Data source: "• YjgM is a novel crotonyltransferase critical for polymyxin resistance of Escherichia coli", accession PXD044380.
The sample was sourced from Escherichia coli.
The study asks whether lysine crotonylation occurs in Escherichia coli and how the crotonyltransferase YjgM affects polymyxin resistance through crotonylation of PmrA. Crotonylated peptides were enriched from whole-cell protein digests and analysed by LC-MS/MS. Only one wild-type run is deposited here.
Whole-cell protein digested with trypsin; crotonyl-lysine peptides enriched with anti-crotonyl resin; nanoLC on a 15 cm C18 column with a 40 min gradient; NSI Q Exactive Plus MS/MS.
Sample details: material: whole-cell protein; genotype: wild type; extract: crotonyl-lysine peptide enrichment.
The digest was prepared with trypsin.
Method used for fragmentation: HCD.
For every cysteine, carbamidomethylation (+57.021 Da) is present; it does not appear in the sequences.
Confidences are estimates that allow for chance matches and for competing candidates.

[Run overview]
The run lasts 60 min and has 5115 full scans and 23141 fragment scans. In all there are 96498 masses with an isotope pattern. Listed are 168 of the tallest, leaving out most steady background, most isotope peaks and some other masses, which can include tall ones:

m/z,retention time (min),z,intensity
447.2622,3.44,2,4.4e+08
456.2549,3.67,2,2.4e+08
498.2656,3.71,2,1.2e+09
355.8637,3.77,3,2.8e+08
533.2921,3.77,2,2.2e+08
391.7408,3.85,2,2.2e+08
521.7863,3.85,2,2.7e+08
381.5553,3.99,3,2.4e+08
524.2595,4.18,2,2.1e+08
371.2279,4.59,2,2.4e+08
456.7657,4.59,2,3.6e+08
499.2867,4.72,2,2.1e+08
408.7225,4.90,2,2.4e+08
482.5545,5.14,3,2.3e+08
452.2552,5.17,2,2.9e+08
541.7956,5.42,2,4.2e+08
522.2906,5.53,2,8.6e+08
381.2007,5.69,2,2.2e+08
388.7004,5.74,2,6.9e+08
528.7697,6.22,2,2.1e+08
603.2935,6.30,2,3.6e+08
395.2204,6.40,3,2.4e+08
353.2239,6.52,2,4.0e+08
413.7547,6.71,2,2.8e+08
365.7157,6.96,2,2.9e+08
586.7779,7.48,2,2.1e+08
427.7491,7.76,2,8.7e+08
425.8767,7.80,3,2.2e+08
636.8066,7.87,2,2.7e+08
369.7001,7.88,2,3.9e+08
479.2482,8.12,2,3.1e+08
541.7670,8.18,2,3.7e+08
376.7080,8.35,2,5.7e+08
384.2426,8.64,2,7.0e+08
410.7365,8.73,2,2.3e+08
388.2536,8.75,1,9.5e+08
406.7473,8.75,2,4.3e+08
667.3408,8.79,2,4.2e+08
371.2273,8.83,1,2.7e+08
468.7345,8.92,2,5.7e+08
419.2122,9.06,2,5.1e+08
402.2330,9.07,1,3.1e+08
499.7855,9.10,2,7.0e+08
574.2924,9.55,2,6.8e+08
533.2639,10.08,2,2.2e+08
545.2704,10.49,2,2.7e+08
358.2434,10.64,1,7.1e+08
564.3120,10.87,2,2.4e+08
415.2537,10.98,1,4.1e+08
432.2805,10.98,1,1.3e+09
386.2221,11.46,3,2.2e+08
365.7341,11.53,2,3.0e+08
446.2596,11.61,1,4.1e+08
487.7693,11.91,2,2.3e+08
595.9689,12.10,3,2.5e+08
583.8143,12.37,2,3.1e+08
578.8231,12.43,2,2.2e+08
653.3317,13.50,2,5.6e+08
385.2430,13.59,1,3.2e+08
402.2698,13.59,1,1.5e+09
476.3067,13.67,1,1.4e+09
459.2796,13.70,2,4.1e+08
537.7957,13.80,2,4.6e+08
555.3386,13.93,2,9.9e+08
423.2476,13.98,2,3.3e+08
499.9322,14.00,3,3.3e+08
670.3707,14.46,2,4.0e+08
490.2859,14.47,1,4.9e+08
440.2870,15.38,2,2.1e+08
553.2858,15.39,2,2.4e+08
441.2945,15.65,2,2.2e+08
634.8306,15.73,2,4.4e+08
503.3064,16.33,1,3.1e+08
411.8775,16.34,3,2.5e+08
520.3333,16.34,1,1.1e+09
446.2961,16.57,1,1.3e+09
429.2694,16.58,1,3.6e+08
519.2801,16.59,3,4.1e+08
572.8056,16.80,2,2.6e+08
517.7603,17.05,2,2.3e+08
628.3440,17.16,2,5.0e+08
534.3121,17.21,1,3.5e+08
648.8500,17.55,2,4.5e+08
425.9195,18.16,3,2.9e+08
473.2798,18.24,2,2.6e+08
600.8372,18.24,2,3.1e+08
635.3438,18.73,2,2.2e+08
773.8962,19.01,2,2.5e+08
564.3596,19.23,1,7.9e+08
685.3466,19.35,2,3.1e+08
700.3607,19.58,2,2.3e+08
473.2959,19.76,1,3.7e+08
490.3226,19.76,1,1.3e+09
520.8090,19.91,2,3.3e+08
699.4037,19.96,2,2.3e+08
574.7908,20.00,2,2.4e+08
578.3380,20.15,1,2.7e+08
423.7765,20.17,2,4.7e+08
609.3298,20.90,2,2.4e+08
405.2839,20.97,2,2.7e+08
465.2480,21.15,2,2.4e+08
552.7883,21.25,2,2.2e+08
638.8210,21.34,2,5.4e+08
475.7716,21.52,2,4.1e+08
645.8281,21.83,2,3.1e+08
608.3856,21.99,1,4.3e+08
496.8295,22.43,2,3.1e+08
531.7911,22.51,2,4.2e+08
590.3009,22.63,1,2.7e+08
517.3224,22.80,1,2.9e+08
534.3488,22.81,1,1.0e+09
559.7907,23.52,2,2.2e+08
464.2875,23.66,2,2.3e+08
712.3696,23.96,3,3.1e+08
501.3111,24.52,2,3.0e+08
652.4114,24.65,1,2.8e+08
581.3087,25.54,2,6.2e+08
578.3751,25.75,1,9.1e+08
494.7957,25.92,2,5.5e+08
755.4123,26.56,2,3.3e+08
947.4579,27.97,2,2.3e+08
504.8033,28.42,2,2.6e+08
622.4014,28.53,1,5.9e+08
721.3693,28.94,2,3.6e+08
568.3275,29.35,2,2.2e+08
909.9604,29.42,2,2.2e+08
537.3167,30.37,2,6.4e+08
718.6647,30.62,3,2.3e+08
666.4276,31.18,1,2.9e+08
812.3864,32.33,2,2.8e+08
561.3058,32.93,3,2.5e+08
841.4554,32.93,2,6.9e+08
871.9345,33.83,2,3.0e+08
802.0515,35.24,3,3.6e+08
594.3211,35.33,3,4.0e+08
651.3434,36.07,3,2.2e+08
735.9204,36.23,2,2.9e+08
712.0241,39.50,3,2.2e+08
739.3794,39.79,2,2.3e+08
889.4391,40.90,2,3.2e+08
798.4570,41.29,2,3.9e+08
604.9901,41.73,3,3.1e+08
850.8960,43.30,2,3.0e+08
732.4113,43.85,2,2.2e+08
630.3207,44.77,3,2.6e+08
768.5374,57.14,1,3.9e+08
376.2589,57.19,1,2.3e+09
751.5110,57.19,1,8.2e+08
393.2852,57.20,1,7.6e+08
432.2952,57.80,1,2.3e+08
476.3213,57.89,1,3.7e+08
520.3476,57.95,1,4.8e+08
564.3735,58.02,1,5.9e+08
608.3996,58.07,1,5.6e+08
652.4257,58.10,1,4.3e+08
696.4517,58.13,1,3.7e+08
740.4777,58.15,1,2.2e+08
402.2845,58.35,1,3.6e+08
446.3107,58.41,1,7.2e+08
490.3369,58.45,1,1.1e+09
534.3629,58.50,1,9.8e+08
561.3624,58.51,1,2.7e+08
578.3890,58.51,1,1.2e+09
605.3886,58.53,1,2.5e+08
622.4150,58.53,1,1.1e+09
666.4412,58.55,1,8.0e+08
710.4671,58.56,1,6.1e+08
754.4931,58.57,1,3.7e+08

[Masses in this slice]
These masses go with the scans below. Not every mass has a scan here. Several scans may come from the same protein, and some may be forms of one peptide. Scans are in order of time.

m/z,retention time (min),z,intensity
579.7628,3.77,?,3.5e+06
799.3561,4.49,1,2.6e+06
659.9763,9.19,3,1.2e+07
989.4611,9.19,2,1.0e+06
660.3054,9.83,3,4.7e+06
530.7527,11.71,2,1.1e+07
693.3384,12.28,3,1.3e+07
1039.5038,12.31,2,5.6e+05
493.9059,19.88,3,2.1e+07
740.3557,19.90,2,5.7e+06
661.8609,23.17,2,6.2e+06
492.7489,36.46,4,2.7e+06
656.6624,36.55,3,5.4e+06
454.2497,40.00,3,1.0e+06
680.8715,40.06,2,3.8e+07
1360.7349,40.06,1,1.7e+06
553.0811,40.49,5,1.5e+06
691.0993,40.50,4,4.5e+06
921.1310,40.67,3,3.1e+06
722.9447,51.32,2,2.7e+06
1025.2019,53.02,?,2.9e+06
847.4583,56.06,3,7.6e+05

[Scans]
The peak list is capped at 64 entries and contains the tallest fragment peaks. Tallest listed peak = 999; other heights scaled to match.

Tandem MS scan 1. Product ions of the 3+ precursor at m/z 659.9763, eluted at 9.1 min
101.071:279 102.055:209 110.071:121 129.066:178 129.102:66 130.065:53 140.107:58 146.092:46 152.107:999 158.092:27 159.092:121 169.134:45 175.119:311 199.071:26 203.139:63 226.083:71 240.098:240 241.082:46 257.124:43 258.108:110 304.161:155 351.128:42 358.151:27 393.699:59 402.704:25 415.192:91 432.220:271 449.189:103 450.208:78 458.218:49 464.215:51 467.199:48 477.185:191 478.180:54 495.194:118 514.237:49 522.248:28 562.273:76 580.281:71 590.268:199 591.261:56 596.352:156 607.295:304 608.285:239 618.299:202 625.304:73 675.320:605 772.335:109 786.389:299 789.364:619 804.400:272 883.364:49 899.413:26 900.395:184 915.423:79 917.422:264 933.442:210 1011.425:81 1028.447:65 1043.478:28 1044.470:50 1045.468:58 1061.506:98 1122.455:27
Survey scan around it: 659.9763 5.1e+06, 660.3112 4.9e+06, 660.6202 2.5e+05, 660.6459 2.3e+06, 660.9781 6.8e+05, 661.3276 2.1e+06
Assignment: ENNHLK(cr)EQQNGWQER
Probability correct: 0.99
Next best: n/a
Protein: Cell division protein ZapB (zapB, P0AF38)
Assignments:
- 175.119: y1
- 304.161: y2
- 432.220: y3
- 618.299: y4
- 675.320: y5
- 789.364: y6
- 917.422: y7
- 495.194: b4
- 608.285: b5
- 804.400: b6
- 402.704: b6^2+
- 933.442: b7
- 1061.506: b8
- 158.092: y1-NH3
- 415.192: y3-NH3
- 772.335: y6-NH3
- 899.413: y7-H2O
- 900.395: y7-NH3
- 450.208: y7-H2O^2+
- 1028.447: y8-NH3
- 514.237: y8-H2O^2+
- 226.083: b2-H2O
- 477.185: b4-H2O
- 590.268: b5-H2O
- 786.389: b6-H2O
- 393.699: b6-H2O^2+
- 458.218: b7-H2O^2+
- 1044.470: b8-NH3
- 522.248: b8-H2O^2+
- 102.055: a1
- 467.199: a4
- 580.281: a5
- 240.098: int EQ-H2O
- 257.124: int QQ
- 258.108: int EQ
- 358.151: int NGW
- 101.071: imm. Q
- 110.071: imm. H
- 159.092: imm. W
- 1045.468: b8-NH3 isotope

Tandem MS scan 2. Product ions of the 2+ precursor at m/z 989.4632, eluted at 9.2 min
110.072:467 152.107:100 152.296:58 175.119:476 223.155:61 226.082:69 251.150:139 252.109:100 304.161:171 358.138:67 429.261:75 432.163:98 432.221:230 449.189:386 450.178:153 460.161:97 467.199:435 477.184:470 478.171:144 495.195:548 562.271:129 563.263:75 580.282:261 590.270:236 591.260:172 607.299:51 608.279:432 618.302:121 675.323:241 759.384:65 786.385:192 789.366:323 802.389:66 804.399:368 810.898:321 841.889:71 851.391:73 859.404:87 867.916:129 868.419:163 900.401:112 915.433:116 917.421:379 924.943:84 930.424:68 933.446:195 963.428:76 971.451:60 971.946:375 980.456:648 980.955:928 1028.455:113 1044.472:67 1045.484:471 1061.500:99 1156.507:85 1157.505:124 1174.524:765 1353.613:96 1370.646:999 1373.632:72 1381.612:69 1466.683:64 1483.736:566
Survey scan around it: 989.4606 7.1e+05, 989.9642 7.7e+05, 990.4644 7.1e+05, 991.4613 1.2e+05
Same neutral mass as scan 1, in a different charge state and at about the same time. The peaks in common include scan 1's b8, y1, y2, y3, y4, y5, y6 and y7.
Assignment: ENNHLK(cr)EQQNGWQER
Probability correct: 0.99
Next best: n/a
Protein: Cell division protein ZapB (zapB, P0AF38)
Assignments:
- 175.119: y1
- 304.161: y2
- 432.221: y3
- 618.302: y4
- 675.323: y5
- 789.366: y6
- 917.421: y7
- 1045.484: y8
- 1174.524: y9
- 1370.646: y10
- 1483.736: y11
- 810.898: y12^2+
- 867.916: y13^2+
- 924.943: y14^2+
- 358.138: b3
- 495.195: b4
- 608.279: b5
- 804.399: b6
- 933.446: b7
- 1061.500: b8
- 900.401: y7-NH3
- 1028.455: y8-NH3
- 1156.507: y9-H2O
- 1157.505: y9-NH3
- 1353.613: y10-NH3
- 802.389: y12-NH3^2+
- 859.404: y13-NH3^2+
- 226.082: b2-H2O
- 477.184: b4-H2O
- 478.171: b4-NH3
- 590.270: b5-H2O
- 591.260: b5-NH3
- 786.385: b6-H2O
- 915.433: b7-H2O
- 1044.472: b8-NH3
- 467.199: a4
- 580.282: a5
- 980.456: precursor-H2O^2+
- 980.955: precursor-NH3^2+
- 223.155: int HL-CO
- 251.150: int HL
- 252.109: int NH
- 110.072: imm. H
- 868.419: y13^2+ isotope

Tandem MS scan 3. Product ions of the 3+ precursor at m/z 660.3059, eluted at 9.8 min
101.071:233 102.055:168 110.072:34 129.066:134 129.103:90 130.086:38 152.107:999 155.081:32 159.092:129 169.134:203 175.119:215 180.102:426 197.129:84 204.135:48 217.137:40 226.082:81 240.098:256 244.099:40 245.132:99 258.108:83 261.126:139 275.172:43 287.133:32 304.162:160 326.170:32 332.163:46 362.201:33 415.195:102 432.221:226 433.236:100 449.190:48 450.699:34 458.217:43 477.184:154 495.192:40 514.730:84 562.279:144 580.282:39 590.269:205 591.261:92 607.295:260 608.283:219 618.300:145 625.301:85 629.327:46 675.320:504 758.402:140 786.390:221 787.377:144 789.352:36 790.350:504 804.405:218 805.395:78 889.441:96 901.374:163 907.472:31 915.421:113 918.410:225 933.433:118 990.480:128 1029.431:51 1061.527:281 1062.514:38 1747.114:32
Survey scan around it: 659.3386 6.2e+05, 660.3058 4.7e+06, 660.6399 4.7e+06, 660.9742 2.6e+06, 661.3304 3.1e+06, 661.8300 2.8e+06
Against scan 2, this peptide measures about 0.98 Da heavier. Shared peaks include scan 2's b4, b5, b6, y1, y2, y3, y4 and y5. Shifted by that mass: scan 2's y6 to 790.350, y7 to 918.410.
Assignment: ENNHLK(cr)EQQN(deam)GWQER
Probability correct: 0.90
Next best: n/a
Protein: Cell division protein ZapB (zapB, P0AF38)
Assignments:
- 175.119: y1
- 304.162: y2
- 432.221: y3
- 618.300: y4
- 675.320: y5
- 790.350: y6
- 918.410: y7
- 495.192: b4
- 608.283: b5
- 804.405: b6
- 287.133: y2-NH3
- 415.195: y3-NH3
- 901.374: y7-NH3
- 450.699: y7-H2O^2+
- 1029.431: y8-NH3
- 514.730: y8-H2O^2+
- 226.082: b2-H2O
- 477.184: b4-H2O
- 590.269: b5-H2O
- 786.390: b6-H2O
- 787.377: b6-NH3
- 458.217: b7-H2O^2+
- 102.055: a1
- 580.282: a5
- 240.098: int EQ-H2O
- 258.108: int EQ
- 326.170: int K(cr)E
- 101.071: imm. Q
- 110.072: imm. H
- 159.092: imm. W

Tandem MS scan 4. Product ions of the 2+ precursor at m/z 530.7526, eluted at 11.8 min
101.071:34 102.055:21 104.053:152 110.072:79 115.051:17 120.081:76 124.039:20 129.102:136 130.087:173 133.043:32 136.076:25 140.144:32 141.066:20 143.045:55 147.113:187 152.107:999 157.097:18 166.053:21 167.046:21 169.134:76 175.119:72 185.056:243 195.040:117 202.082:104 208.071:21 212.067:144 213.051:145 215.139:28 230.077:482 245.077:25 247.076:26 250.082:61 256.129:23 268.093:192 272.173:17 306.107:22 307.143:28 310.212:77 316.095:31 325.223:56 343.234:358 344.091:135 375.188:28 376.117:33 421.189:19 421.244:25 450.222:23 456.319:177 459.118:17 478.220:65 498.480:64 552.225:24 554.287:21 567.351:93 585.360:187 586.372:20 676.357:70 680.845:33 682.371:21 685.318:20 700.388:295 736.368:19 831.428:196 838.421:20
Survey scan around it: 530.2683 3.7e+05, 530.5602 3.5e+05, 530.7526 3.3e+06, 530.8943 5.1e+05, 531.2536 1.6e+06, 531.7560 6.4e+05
Assignment: DNMDELK(cr)K
Probability correct: 0.98
Next best: n/a
Protein: Putative peroxiredoxin bcp (bcp, P0AE54)
Assignments:
- 147.113: y1
- 343.234: y2
- 456.319: y3
- 585.360: y4
- 700.388: y5
- 831.428: y6
- 230.077: b2
- 129.102: y1-H2O
- 130.087: y1-NH3
- 325.223: y2-H2O
- 567.351: y4-H2O
- 682.371: y5-H2O
- 212.067: b2-H2O
- 213.051: b2-NH3
- 344.091: b3-NH3
- 459.118: b4-NH3
- 202.082: a2
- 245.077: int DE
- 247.076: int MD
- 310.212: int LK(cr)
- 376.117: int MDE
- 554.287: int DELK(cr)
- 102.055: imm. E
- 104.053: imm. M

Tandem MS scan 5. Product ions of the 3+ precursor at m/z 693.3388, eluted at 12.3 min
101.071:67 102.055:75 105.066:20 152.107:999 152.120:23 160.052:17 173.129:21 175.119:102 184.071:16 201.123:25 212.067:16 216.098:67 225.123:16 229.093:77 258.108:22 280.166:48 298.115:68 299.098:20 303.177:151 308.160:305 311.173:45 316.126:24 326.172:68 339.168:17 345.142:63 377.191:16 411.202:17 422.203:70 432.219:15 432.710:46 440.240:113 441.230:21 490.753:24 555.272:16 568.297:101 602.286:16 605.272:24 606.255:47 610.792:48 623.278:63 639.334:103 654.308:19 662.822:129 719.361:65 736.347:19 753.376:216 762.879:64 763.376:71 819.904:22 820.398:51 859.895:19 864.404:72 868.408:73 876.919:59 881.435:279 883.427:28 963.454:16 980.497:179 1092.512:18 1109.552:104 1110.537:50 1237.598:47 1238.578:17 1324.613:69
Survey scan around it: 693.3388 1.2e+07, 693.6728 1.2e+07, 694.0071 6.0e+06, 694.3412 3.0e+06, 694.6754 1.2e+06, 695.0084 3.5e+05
Assignment: EK(cr)NNSLSQEVQNAQHQR
Probability correct: 0.99
Next best: n/a
Protein: Cell division protein ZapB (zapB, P0AF38)
Assignments:
- 175.119: y1
- 303.177: y2
- 440.240: y3
- 568.297: y4
- 639.334: y5
- 753.376: y6
- 377.191: y6^2+
- 881.435: y7
- 980.497: y8
- 490.753: y8^2+
- 1109.552: y9
- 555.272: y9^2+
- 1237.598: y10
- 1324.613: y11
- 662.822: y11^2+
- 719.361: y12^2+
- 762.879: y13^2+
- 876.919: y15^2+
- 326.172: b2
- 819.904: b14^2+
- 736.347: y6-NH3
- 864.404: y7-NH3
- 432.710: y7-NH3^2+
- 1092.512: y9-NH3
- 610.792: y10-NH3^2+
- 868.408: y15-NH3^2+
- 308.160: b2-H2O
- 422.203: b3-H2O
- 623.278: b5-H2O
- 654.308: b11-H2O^2+
- 102.055: a1
- 173.129: int SL-CO
- 201.123: int SL
- 216.098: int SQ
- 229.093: int NN
- 258.108: int QE
- 298.115: int NNS-H2O
- 311.173: int K(cr)N
- 316.126: int NNS
- 345.142: int SQE
- 101.071: imm. Q
- 763.376: y13^2+ isotope

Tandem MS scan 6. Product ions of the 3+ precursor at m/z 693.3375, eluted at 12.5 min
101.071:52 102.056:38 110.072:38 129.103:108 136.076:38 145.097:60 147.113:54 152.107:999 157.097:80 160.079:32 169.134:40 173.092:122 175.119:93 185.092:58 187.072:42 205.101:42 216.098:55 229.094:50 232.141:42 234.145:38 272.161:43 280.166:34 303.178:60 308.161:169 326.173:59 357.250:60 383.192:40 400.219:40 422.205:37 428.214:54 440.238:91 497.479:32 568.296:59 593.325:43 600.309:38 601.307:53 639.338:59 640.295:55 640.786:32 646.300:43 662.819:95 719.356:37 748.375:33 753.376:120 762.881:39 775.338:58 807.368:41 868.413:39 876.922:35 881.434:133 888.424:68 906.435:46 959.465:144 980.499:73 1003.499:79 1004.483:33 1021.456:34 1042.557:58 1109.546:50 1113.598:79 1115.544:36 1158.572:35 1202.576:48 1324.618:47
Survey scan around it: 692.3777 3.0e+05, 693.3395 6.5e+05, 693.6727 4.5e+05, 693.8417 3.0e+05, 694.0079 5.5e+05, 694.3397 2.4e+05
Same precursor as scan 5 and at about the same time. Shared peaks include that scan's y6, y7, y8, y9, y11^2+, y12^2+, y13^2+ and y15^2+.
Assignment: EK(cr)NNSLSQEVQNAQHQR
Probability correct: 0.99
Next best: n/a
Protein: Cell division protein ZapB (zapB, P0AF38)
Assignments:
- 175.119: y1
- 303.178: y2
- 440.238: y3
- 568.296: y4
- 639.338: y5
- 753.376: y6
- 881.434: y7
- 980.499: y8
- 1109.546: y9
- 662.819: y11^2+
- 719.356: y12^2+
- 762.881: y13^2+
- 876.922: y15^2+
- 326.173: b2
- 888.424: b15^2+
- 868.413: y15-NH3^2+
- 308.161: b2-H2O
- 422.205: b3-H2O
- 102.056: a1
- 101.071: imm. Q
- 110.072: imm. H

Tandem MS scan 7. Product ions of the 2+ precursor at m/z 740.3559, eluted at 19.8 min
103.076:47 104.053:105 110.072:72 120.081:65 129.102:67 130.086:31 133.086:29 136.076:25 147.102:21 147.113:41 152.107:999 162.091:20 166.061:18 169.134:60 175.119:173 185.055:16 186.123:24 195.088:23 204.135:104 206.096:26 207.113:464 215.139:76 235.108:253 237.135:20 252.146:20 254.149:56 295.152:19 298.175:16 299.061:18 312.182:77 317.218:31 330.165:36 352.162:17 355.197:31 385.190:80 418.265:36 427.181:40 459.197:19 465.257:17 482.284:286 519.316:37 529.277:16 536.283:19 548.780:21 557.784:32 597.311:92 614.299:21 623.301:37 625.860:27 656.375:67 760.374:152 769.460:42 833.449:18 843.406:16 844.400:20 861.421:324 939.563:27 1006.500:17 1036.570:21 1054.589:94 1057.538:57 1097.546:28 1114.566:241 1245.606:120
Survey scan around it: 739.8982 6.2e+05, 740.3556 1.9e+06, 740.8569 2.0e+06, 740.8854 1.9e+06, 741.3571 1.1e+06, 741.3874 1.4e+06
Assignment: SFMGK(cr)TYDGIHR
Probability correct: 0.99
Next best: n/a
Protein: Putative peroxiredoxin bcp (bcp, P0AE54)
Assignments:
- 175.119: y1
- 312.182: y2
- 482.284: y4
- 597.311: y5
- 760.374: y6
- 861.421: y7
- 1057.538: y8
- 529.277: y8^2+
- 1114.566: y9
- 557.784: y9^2+
- 1245.606: y10
- 623.301: y10^2+
- 235.108: b2
- 295.152: y2-NH3
- 465.257: y4-NH3
- 843.406: y7-H2O
- 844.400: y7-NH3
- 1097.546: y9-NH3
- 548.780: y9-H2O^2+
- 614.299: y10-H2O^2+
- 352.162: b6-NH3^2+
- 207.113: a2
- 254.149: int GK(cr)
- 298.175: int K(cr)T
- 355.197: int GK(cr)T
- 385.190: int MGK(cr)
- 104.053: imm. M
- 110.072: imm. H
- 120.081: imm. F
- 136.076: imm. Y

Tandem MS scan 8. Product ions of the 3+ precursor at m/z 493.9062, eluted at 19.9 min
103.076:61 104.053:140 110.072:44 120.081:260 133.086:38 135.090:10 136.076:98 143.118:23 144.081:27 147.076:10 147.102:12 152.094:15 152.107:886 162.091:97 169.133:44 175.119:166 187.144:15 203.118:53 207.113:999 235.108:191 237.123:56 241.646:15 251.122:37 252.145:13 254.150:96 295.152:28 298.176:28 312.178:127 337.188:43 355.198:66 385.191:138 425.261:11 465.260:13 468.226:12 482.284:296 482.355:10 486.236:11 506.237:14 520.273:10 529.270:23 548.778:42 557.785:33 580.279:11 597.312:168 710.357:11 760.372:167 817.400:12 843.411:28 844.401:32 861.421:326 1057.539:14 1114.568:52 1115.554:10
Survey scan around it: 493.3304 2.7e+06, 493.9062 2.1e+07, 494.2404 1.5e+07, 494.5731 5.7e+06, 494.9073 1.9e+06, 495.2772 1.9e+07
The same neutral mass as scan 7, at another charge and at about the same time. The peaks in common include scan 7's y4, y5, y6, y7, y8, y8^2+, y9 and y9^2+.
Assignment: SFMGK(cr)TYDGIHR
Probability correct: 0.99
Next best: n/a
Protein: Putative peroxiredoxin bcp (bcp, P0AE54)
Assignments:
- 175.119: y1
- 312.178: y2
- 425.261: y3
- 482.284: y4
- 241.646: y4^2+
- 597.312: y5
- 760.372: y6
- 861.421: y7
- 1057.539: y8
- 529.270: y8^2+
- 1114.568: y9
- 557.785: y9^2+
- 235.108: b2
- 295.152: y2-NH3
- 465.260: y4-NH3
- 580.279: y5-NH3
- 843.411: y7-H2O
- 844.401: y7-NH3
- 520.273: y8-H2O^2+
- 548.778: y9-H2O^2+
- 207.113: a2
- 254.150: int GK(cr)
- 298.176: int K(cr)T
- 337.188: int GK(cr)T-H2O
- 355.198: int GK(cr)T
- 385.191: int MGK(cr)
- 486.236: int MGK(cr)T
- 104.053: imm. M
- 110.072: imm. H
- 120.081: imm. F
- 136.076: imm. Y

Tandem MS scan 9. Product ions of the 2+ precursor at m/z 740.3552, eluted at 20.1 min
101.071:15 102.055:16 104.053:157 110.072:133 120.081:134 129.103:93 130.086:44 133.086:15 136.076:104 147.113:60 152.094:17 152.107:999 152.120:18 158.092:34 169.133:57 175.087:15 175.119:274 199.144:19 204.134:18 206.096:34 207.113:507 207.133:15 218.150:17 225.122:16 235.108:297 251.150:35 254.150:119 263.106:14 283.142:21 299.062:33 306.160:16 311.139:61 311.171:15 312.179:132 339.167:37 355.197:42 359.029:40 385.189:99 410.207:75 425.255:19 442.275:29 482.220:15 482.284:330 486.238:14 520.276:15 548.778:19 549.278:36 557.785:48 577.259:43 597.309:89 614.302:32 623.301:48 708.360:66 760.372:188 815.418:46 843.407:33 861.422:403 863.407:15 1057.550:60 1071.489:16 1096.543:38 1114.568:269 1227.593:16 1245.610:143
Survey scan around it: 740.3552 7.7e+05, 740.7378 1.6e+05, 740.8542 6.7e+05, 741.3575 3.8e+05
Same neutral mass as scan 8, at another charge and at about the same time. Shared peaks include that scan's y3, y4, y5, y6, y7, y8, y9 and y9^2+.
Assignment: SFMGK(cr)TYDGIHR
Probability correct: 0.99
Next best: n/a
Protein: Putative peroxiredoxin bcp (bcp, P0AE54)
Assignments:
- 175.119: y1
- 312.179: y2
- 425.255: y3
- 482.284: y4
- 597.309: y5
- 760.372: y6
- 861.422: y7
- 1057.550: y8
- 1114.568: y9
- 557.785: y9^2+
- 1245.610: y10
- 623.301: y10^2+
- 235.108: b2
- 158.092: y1-NH3
- 843.407: y7-H2O
- 520.276: y8-H2O^2+
- 1096.543: y9-H2O
- 548.778: y9-H2O^2+
- 549.278: y9-NH3^2+
- 1227.593: y10-H2O
- 614.302: y10-H2O^2+
- 207.113: a2
- 251.150: int IH
- 254.150: int GK(cr)
- 355.197: int GK(cr)T
- 385.189: int MGK(cr)
- 486.238: int MGK(cr)T
- 104.053: imm. M
- 110.072: imm. H
- 120.081: imm. F
- 136.076: imm. Y

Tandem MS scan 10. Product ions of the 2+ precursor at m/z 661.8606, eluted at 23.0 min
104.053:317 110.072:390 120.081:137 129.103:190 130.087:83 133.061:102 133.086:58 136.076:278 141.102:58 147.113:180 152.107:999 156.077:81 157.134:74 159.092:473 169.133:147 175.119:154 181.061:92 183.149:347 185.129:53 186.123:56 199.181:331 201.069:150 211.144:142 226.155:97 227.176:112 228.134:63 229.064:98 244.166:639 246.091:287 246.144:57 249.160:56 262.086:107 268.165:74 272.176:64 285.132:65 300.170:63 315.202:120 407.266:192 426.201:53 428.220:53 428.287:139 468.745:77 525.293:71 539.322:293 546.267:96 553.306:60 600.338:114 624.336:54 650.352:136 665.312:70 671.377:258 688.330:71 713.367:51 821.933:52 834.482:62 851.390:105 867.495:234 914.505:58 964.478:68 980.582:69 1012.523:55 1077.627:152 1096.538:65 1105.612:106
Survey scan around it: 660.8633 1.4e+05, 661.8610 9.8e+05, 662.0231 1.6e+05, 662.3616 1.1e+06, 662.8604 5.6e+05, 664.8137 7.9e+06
Assignment: MNPLK(cr)AGDIAPK
Probability correct: 0.99
Next best: n/a
Protein: Putative peroxiredoxin bcp (bcp, P0AE54)
Assignments:
- 147.113: y1
- 244.166: y2
- 315.202: y3
- 428.287: y4
- 600.338: y6
- 671.377: y7
- 867.495: y8
- 980.582: y9
- 1077.627: y10
- 539.322: y10^2+
- 246.091: b2
- 129.103: y1-H2O
- 130.087: y1-NH3
- 226.155: y2-H2O
- 229.064: b2-NH3
- 407.266: int PLK(cr)
- 650.352: int PLK(cr)AGD
- 104.053: imm. M

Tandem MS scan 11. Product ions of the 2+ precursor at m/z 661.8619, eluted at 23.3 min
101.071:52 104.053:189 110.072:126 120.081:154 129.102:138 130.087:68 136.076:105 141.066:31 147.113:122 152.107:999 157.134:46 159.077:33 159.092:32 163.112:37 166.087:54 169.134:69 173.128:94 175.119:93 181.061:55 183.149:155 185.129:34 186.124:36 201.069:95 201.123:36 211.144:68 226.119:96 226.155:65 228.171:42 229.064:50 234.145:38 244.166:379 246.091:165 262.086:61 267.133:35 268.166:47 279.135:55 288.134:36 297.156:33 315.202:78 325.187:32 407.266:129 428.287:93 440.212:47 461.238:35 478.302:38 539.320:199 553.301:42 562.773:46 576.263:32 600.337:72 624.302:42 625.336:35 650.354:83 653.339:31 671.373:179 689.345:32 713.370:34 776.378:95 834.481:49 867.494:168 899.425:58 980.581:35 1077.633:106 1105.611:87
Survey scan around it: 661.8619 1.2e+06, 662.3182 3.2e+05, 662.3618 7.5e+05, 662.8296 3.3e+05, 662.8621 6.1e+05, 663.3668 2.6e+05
Same precursor as scan 10 and at about the same time. Recurring here: scan 10's y3, y4, y6, y7, y8, y9, y10 and y10^2+.
Assignment: MNPLK(cr)AGDIAPK
Probability correct: 0.99
Next best: n/a
Protein: Putative peroxiredoxin bcp (bcp, P0AE54)
Assignments:
- 147.113: y1
- 244.166: y2
- 315.202: y3
- 428.287: y4
- 600.337: y6
- 671.373: y7
- 867.494: y8
- 980.581: y9
- 1077.633: y10
- 539.320: y10^2+
- 246.091: b2
- 129.102: y1-H2O
- 130.087: y1-NH3
- 226.155: y2-H2O
- 229.064: b2-NH3
- 325.187: int NPL
- 407.266: int PLK(cr)
- 440.212: int K(cr)AGD
- 478.302: int PLK(cr)A
- 650.354: int PLK(cr)AGD
- 104.053: imm. M

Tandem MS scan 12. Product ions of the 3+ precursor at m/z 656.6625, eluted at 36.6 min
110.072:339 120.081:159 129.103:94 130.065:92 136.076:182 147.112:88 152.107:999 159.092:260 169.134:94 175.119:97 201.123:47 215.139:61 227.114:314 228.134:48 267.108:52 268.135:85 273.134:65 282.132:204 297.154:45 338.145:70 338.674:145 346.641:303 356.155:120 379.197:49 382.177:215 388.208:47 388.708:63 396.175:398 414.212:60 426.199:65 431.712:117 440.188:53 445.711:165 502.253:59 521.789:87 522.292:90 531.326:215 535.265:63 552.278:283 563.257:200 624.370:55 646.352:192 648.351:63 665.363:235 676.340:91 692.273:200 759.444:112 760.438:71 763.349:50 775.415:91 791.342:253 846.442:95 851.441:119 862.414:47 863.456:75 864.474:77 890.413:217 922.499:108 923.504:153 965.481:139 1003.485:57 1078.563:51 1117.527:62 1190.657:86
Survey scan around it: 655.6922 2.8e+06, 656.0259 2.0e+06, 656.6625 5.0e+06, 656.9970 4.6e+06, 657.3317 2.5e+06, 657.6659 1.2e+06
Assignment: TSNHHDVVLNWLK(cr)EHA
Probability correct: 0.99
Next best: n/a
Protein: Putative peroxiredoxin bcp (bcp, P0AE54)
Assignments:
- 227.114: y2
- 356.155: y3
- 552.278: y4
- 665.363: y5
- 851.441: y6
- 965.481: y7
- 1078.563: y8
- 440.188: b4
- 692.273: b6
- 346.641: b6^2+
- 791.342: b7
- 396.175: b7^2+
- 890.413: b8
- 445.711: b8^2+
- 1003.485: b9
- 502.253: b9^2+
- 1117.527: b10
- 338.145: y3-H2O
- 763.349: a7
- 862.414: a8
- 228.134: int LN
- 267.108: int EH
- 414.212: int LNW
- 110.072: imm. H
- 159.092: imm. W

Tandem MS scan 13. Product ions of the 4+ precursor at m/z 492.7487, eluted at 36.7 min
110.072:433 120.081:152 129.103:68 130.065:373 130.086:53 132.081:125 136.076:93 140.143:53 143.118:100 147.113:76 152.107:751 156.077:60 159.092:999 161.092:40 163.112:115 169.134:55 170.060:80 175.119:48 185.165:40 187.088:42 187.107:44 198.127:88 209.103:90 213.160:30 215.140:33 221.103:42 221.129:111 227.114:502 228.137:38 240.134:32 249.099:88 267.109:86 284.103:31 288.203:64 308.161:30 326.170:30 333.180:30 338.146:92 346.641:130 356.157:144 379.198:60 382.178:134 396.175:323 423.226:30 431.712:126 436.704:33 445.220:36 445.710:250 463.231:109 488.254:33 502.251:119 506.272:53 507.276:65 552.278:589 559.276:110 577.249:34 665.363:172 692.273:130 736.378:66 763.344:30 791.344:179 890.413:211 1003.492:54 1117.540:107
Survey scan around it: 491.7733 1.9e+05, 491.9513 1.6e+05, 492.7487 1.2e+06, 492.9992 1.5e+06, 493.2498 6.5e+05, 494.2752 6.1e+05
The same neutral mass as scan 12, at another charge and at about the same time. Shared peaks include scan 12's b8^2+, b9, b9^2+, b10, y2, y3, y4 and y5.
Assignment: TSNHHDVVLNWLK(cr)EHA
Probability correct: 0.99
Next best: n/a
Protein: Putative peroxiredoxin bcp (bcp, P0AE54)
Assignments:
- 227.114: y2
- 356.157: y3
- 552.278: y4
- 665.363: y5
- 577.249: b5
- 692.273: b6
- 346.641: b6^2+
- 791.344: b7
- 396.175: b7^2+
- 890.413: b8
- 445.710: b8^2+
- 1003.492: b9
- 502.251: b9^2+
- 1117.540: b10
- 559.276: b10^2+
- 209.103: y2-H2O
- 338.146: y3-H2O
- 436.704: b8-H2O^2+
- 161.092: a2
- 763.344: a7
- 185.165: int VL-CO
- 213.160: int VL
- 249.099: int EH-H2O
- 267.109: int EH
- 308.161: int K(cr)E-H2O
- 326.170: int K(cr)E
- 445.220: int K(cr)EH-H2O
- 463.231: int K(cr)EH
- 110.072: imm. H
- 159.092: imm. W

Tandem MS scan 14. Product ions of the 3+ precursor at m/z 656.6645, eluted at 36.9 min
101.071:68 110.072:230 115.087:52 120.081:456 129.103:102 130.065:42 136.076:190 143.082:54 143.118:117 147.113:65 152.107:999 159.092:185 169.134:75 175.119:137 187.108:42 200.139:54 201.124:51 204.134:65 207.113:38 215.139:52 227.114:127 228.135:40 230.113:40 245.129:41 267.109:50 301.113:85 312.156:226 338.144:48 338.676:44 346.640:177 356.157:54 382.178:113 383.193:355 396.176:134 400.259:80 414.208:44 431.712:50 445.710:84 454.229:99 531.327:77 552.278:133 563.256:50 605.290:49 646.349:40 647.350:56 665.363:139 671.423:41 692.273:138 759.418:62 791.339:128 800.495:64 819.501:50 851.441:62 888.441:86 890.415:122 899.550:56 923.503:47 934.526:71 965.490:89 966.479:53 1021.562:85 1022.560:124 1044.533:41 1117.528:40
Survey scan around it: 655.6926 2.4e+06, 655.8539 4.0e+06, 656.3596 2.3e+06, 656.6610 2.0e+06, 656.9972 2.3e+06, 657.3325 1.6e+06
Same neutral mass as scan 13, in a different charge state and at about the same time. Shared peaks include that scan's b7, b7^2+, b8, b8^2+, y2, y3, y4 and y5.
Assignment: TSNHHDVVLNWLK(cr)EHA
Probability correct: 0.99
Next best: n/a
Protein: Putative peroxiredoxin bcp (bcp, P0AE54)
Assignments:
- 227.114: y2
- 356.157: y3
- 552.278: y4
- 665.363: y5
- 851.441: y6
- 965.490: y7
- 692.273: b6
- 346.640: b6^2+
- 791.339: b7
- 396.176: b7^2+
- 890.415: b8
- 445.710: b8^2+
- 338.144: y3-H2O
- 647.350: y5-H2O
- 110.072: imm. H
- 159.092: imm. W

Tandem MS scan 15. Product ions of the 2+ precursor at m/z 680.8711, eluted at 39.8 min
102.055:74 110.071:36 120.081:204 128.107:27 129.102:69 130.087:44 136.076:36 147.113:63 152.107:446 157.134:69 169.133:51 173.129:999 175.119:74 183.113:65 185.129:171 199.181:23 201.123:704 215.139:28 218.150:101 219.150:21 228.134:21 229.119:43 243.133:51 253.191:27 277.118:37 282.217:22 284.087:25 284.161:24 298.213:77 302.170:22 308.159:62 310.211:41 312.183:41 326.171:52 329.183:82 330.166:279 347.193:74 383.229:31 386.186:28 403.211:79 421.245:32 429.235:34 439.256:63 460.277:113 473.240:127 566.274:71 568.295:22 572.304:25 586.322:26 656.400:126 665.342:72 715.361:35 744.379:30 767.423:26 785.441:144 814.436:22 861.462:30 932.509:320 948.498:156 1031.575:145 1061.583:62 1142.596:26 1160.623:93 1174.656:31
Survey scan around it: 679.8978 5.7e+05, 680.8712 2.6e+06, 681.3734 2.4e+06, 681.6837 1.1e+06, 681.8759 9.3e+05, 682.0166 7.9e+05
Assignment: SLEVFEK(cr)LEAK
Probability correct: 0.99
Next best: n/a
Protein: Cell division protein ZapB (zapB, P0AF38)
Assignments:
- 147.113: y1
- 218.150: y2
- 347.193: y3
- 460.277: y4
- 656.400: y5
- 785.441: y6
- 932.509: y7
- 1031.575: y8
- 1160.623: y9
- 201.123: b2
- 330.166: b3
- 429.235: b4
- 572.304: b9^2+
- 129.102: y1-H2O
- 130.087: y1-NH3
- 329.183: y3-H2O
- 183.113: b2-H2O
- 173.129: a2
- 302.170: a3
- 215.139: int LE-CO
- 229.119: int EV
- 243.133: int LE
- 277.118: int FE
- 282.217: int K(cr)L-CO
- 308.159: int EK(cr)-H2O
- 310.211: int K(cr)L
- 326.171: int EK(cr)
- 421.245: int EK(cr)L-H2O
- 439.256: int EK(cr)L
- 473.240: int FEK(cr)
- 568.295: int EK(cr)LE
- 586.322: int FEK(cr)L
- 102.055: imm. E
- 120.081: imm. F

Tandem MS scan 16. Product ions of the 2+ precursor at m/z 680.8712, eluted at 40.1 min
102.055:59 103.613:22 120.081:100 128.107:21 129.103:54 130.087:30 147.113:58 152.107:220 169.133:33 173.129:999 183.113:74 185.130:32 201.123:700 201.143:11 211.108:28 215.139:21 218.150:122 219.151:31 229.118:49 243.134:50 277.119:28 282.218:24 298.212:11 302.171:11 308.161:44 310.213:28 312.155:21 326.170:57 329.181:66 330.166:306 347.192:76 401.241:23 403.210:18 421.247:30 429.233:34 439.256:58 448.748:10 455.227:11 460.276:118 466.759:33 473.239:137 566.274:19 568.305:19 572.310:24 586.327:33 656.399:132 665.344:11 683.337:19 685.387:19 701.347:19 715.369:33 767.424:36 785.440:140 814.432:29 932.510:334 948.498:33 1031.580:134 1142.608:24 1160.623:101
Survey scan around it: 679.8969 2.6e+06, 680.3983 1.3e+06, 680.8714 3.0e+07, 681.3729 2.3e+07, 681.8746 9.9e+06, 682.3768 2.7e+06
Same precursor as scan 15 and at about the same time. Shared peaks include scan 15's y2, y3, y4, y5, y6, y7, y8 and y9.
Assignment: SLEVFEK(cr)LEAK
Probability correct: 0.99
Next best: n/a
Protein: Cell division protein ZapB (zapB, P0AF38)
Assignments:
- 147.113: y1
- 218.150: y2
- 347.192: y3
- 460.276: y4
- 656.399: y5
- 785.440: y6
- 932.510: y7
- 466.759: y7^2+
- 1031.580: y8
- 1160.623: y9
- 201.123: b2
- 330.166: b3
- 429.233: b4
- 129.103: y1-H2O
- 130.087: y1-NH3
- 329.181: y3-H2O
- 767.424: y6-H2O
- 1142.608: y9-H2O
- 183.113: b2-H2O
- 312.155: b3-H2O
- 173.129: a2
- 302.171: a3
- 401.241: a4
- 211.108: int EV-H2O
- 215.139: int LE-CO
- 229.118: int EV
- 243.134: int LE
- 277.119: int FE
- 282.218: int K(cr)L-CO
- 308.161: int EK(cr)-H2O
- 310.213: int K(cr)L
- 326.170: int EK(cr)
- 421.247: int EK(cr)L-H2O
- 439.256: int EK(cr)L
- 455.227: int FEK(cr)-H2O
- 473.239: int FEK(cr)
- 572.310: int VFEK(cr)
- 586.327: int FEK(cr)L
- 102.055: imm. E
- 120.081: imm. F

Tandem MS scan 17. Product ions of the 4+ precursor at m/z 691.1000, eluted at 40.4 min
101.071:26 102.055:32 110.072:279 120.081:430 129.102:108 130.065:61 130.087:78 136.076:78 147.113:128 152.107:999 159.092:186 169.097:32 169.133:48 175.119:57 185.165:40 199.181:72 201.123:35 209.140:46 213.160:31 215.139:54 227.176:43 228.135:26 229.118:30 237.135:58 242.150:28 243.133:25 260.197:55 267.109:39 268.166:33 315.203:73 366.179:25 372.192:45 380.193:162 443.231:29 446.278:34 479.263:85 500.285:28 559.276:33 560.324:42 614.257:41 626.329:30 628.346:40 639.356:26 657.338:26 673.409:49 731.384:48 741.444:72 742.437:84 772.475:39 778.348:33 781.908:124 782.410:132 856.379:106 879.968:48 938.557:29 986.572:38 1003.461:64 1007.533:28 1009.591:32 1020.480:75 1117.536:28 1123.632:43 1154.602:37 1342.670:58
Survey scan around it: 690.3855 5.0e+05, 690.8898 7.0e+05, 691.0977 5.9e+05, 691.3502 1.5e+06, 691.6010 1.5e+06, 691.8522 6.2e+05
Assignment: IEHVFDDFK(cr)TSNHHDVVLNWLK
Probability correct: 0.99
Next best: n/a
Protein: Putative peroxiredoxin bcp (bcp, P0AE54)
Assignments:
- 147.113: y1
- 260.197: y2
- 446.278: y3
- 560.324: y4
- 673.409: y5
- 772.475: y6
- 986.572: y8
- 1123.632: y9
- 731.384: y12^2+
- 781.908: y13^2+
- 879.968: y14^2+
- 243.133: b2
- 380.193: b3
- 479.263: b4
- 626.329: b5
- 856.379: b7
- 1003.461: b8
- 129.102: y1-H2O
- 130.087: y1-NH3
- 215.139: a2
- 185.165: int VL-CO
- 209.140: int HV-CO
- 213.160: int VL
- 228.135: int LN
- 237.135: int HV
- 267.109: int EH
- 366.179: int EHV
- 102.055: imm. E
- 110.072: imm. H
- 120.081: imm. F
- 159.092: imm. W
- 782.410: y13^2+ isotope

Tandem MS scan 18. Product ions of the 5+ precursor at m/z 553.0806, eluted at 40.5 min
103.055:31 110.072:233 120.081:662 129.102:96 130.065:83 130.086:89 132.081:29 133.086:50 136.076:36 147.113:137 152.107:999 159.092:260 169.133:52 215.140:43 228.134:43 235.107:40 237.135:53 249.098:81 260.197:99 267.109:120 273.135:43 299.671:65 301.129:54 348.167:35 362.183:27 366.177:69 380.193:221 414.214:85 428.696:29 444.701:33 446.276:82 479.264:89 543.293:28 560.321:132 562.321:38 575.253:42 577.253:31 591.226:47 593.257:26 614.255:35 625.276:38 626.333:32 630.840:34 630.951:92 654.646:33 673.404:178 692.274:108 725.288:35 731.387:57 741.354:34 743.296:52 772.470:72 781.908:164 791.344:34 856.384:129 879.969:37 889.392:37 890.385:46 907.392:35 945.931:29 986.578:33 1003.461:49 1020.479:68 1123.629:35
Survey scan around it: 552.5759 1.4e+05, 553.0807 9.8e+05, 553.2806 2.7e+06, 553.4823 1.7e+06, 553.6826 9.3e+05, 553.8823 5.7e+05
Same neutral mass as scan 17, at another charge and at about the same time. Shared peaks include scan 17's y4, y5, y6, y8, y9, y12^2+, y13^2+ and y14^2+.
Assignment: IEHVFDDFK(cr)TSNHHDVVLNWLK
Probability correct: 0.99
Next best: n/a
Protein: Putative peroxiredoxin bcp (bcp, P0AE54)
Assignments:
- 147.113: y1
- 260.197: y2
- 446.276: y3
- 560.321: y4
- 673.404: y5
- 772.470: y6
- 986.578: y8
- 1123.629: y9
- 562.321: y9^2+
- 630.840: y10^2+
- 731.387: y12^2+
- 781.908: y13^2+
- 879.969: y14^2+
- 380.193: b3
- 479.264: b4
- 626.333: b5
- 741.354: b6
- 856.384: b7
- 428.696: b7^2+
- 1003.461: b8
- 945.931: b15^2+
- 630.951: b15^3+
- 129.102: y1-H2O
- 130.086: y1-NH3
- 543.293: y4-NH3
- 362.183: b3-H2O
- 215.140: a2
- 228.134: int LN
- 237.135: int HV
- 249.098: int EH-H2O
- 267.109: int EH
- 273.135: int NW-CO
- 301.129: int NW
- 348.167: int EHV-H2O
- 366.177: int EHV
- 414.214: int LNW
- 110.072: imm. H
- 120.081: imm. F
- 159.092: imm. W

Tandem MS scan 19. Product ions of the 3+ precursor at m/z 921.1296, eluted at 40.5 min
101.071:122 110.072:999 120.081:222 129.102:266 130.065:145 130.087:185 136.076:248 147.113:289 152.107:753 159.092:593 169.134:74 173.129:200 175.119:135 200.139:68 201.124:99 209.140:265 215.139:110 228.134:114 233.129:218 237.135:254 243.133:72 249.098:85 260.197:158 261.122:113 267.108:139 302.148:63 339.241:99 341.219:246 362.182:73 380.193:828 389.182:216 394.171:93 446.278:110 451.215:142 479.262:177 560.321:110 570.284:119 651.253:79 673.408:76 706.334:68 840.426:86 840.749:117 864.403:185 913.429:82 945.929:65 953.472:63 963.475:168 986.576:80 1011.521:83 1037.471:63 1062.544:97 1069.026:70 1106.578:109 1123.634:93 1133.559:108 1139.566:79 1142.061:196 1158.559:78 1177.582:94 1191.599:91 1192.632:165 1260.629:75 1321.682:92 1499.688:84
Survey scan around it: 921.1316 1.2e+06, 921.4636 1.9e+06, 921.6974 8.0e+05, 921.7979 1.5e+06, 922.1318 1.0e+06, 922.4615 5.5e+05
Same neutral mass as scan 18, at another charge and at about the same time. Shared peaks include scan 18's b15^2+, y1, y2, y3, y4, y5, y8 and y9.
Assignment: IEHVFDDFK(cr)TSNHHDVVLNWLK
Probability correct: 0.99
Next best: n/a
Protein: Putative peroxiredoxin bcp (bcp, P0AE54)
Assignments:
- 147.113: y1
- 260.197: y2
- 446.278: y3
- 560.321: y4
- 673.408: y5
- 986.576: y8
- 1123.634: y9
- 1142.061: y18^2+
- 1191.599: y19^2+
- 840.426: y20^3+
- 243.133: b2
- 380.193: b3
- 479.262: b4
- 945.929: b15^2+
- 1158.559: b19^2+
- 129.102: y1-H2O
- 130.087: y1-NH3
- 1133.559: y18-NH3^2+
- 362.182: b3-H2O
- 215.139: a2
- 200.139: int LN-CO
- 209.140: int HV-CO
- 228.134: int LN
- 237.135: int HV
- 249.098: int EH-H2O
- 267.108: int EH
- 110.072: imm. H
- 120.081: imm. F
- 159.092: imm. W

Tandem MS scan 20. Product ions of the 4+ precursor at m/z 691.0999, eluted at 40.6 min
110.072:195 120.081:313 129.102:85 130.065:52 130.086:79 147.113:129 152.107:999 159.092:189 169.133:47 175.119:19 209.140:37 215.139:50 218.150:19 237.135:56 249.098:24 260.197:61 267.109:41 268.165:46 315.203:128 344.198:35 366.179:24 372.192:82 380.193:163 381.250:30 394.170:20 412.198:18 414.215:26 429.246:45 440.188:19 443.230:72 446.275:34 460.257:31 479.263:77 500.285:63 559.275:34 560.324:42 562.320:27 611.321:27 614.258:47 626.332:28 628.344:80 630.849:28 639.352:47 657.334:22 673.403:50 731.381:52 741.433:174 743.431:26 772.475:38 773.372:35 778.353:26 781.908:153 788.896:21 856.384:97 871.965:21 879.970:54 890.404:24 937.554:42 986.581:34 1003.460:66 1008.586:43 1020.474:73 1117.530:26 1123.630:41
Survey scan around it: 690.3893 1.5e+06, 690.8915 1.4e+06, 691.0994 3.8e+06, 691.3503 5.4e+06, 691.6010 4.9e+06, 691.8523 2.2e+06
Same precursor as scan 17 and at about the same time. Shared peaks include that scan's y4, y5, y6, y8, y9, y12^2+, y13^2+ and y14^2+.
Assignment: IEHVFDDFK(cr)TSNHHDVVLNWLK
Probability correct: 0.99
Next best: n/a
Protein: Putative peroxiredoxin bcp (bcp, P0AE54)
Assignments:
- 147.113: y1
- 260.197: y2
- 446.275: y3
- 560.324: y4
- 673.403: y5
- 772.475: y6
- 986.581: y8
- 1123.630: y9
- 562.320: y9^2+
- 630.849: y10^2+
- 731.381: y12^2+
- 781.908: y13^2+
- 879.970: y14^2+
- 380.193: b3
- 479.263: b4
- 626.332: b5
- 856.384: b7
- 1003.460: b8
- 129.102: y1-H2O
- 130.086: y1-NH3
- 429.246: y3-NH3
- 215.139: a2
- 209.140: int HV-CO
- 237.135: int HV
- 249.098: int EH-H2O
- 267.109: int EH
- 344.198: int FK(cr)
- 366.179: int EHV
- 414.215: int LNW
- 440.188: int TSNH
- 110.072: imm. H
- 120.081: imm. F
- 159.092: imm. W

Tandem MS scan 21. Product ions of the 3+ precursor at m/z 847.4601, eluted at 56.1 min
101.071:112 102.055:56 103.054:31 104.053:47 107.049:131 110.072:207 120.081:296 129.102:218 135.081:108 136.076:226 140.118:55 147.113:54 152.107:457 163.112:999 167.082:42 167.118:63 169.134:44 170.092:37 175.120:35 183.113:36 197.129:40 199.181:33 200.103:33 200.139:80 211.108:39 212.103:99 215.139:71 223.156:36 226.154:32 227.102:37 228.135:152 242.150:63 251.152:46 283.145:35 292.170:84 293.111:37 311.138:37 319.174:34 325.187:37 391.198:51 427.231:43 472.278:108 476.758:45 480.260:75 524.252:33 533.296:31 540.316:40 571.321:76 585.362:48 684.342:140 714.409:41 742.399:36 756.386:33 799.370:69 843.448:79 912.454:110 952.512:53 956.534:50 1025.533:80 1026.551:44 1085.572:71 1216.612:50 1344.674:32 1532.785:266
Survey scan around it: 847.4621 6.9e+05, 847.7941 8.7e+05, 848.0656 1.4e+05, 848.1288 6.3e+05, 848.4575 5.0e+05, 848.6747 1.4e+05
Assignment: VQQAIDTITLLQMEIEELK(cr)EK
Probability correct: 0.90
Next best: VQQAIDTITLLQMEIEELKEK(cr) [0.10]
These differ only in where the modification sits.
Protein: Cell division protein ZapB (zapB, P0AF38)
Assignments (first sequence):
- 147.113: y1
- 472.278: y3
- 585.362: y4
- 714.409: y5
- 843.448: y6
- 956.534: y7
- 1085.572: y8
- 1216.612: y9
- 1344.674: y10
- 228.135: b2
- 427.231: b4
- 540.316: b5
- 756.386: b7
- 129.102: y1-H2O
- 211.108: b2-NH3
- 952.512: b9-H2O
- 200.139: a2
- 101.071: imm. Q
- 102.055: imm. E
- 104.053: imm. M

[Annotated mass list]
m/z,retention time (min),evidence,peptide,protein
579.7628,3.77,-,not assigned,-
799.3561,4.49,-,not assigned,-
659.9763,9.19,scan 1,ENNHLK(cr)EQQNGWQER,zapB
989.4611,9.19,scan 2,ENNHLK(cr)EQQNGWQER,zapB
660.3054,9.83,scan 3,ENNHLK(cr)EQQN(deam)GWQER,zapB
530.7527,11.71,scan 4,DNMDELK(cr)K,bcp
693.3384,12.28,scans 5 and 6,EK(cr)NNSLSQEVQNAQHQR,zapB
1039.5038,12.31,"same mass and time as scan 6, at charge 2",EK(cr)NNSLSQEVQNAQHQR,zapB
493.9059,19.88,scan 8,SFMGK(cr)TYDGIHR,bcp
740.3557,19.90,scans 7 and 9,SFMGK(cr)TYDGIHR,bcp
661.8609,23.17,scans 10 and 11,MNPLK(cr)AGDIAPK,bcp
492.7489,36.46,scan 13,TSNHHDVVLNWLK(cr)EHA,bcp
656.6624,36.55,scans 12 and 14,TSNHHDVVLNWLK(cr)EHA,bcp
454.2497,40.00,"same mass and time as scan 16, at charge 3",SLEVFEK(cr)LEAK,zapB
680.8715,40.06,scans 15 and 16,SLEVFEK(cr)LEAK,zapB
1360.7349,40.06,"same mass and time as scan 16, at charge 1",SLEVFEK(cr)LEAK,zapB
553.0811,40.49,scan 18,IEHVFDDFK(cr)TSNHHDVVLNWLK,bcp
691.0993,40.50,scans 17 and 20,IEHVFDDFK(cr)TSNHHDVVLNWLK,bcp
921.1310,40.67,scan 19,IEHVFDDFK(cr)TSNHHDVVLNWLK,bcp
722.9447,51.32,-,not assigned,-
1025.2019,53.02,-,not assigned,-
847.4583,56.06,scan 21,VQQAIDTITLLQMEIEELK(cr)EK (site uncertain),zapB

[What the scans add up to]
- Scans 1, 2, 3, 5, 6, 15, 16 and 21: 4 peptides of Cell division protein ZapB (zapB, P0AF38). These scans cover residues 4-50 and 56-70 of its 81 residues.
- Scans 4, 7, 8, 9, 10, 11, 12, 13, 14, 17, 18, 19 and 20: 5 peptides of Putative peroxiredoxin bcp (bcp, P0AE54). These scans cover residues 1-12, 55-62, 110-121 and 132-156 of its 156 residues.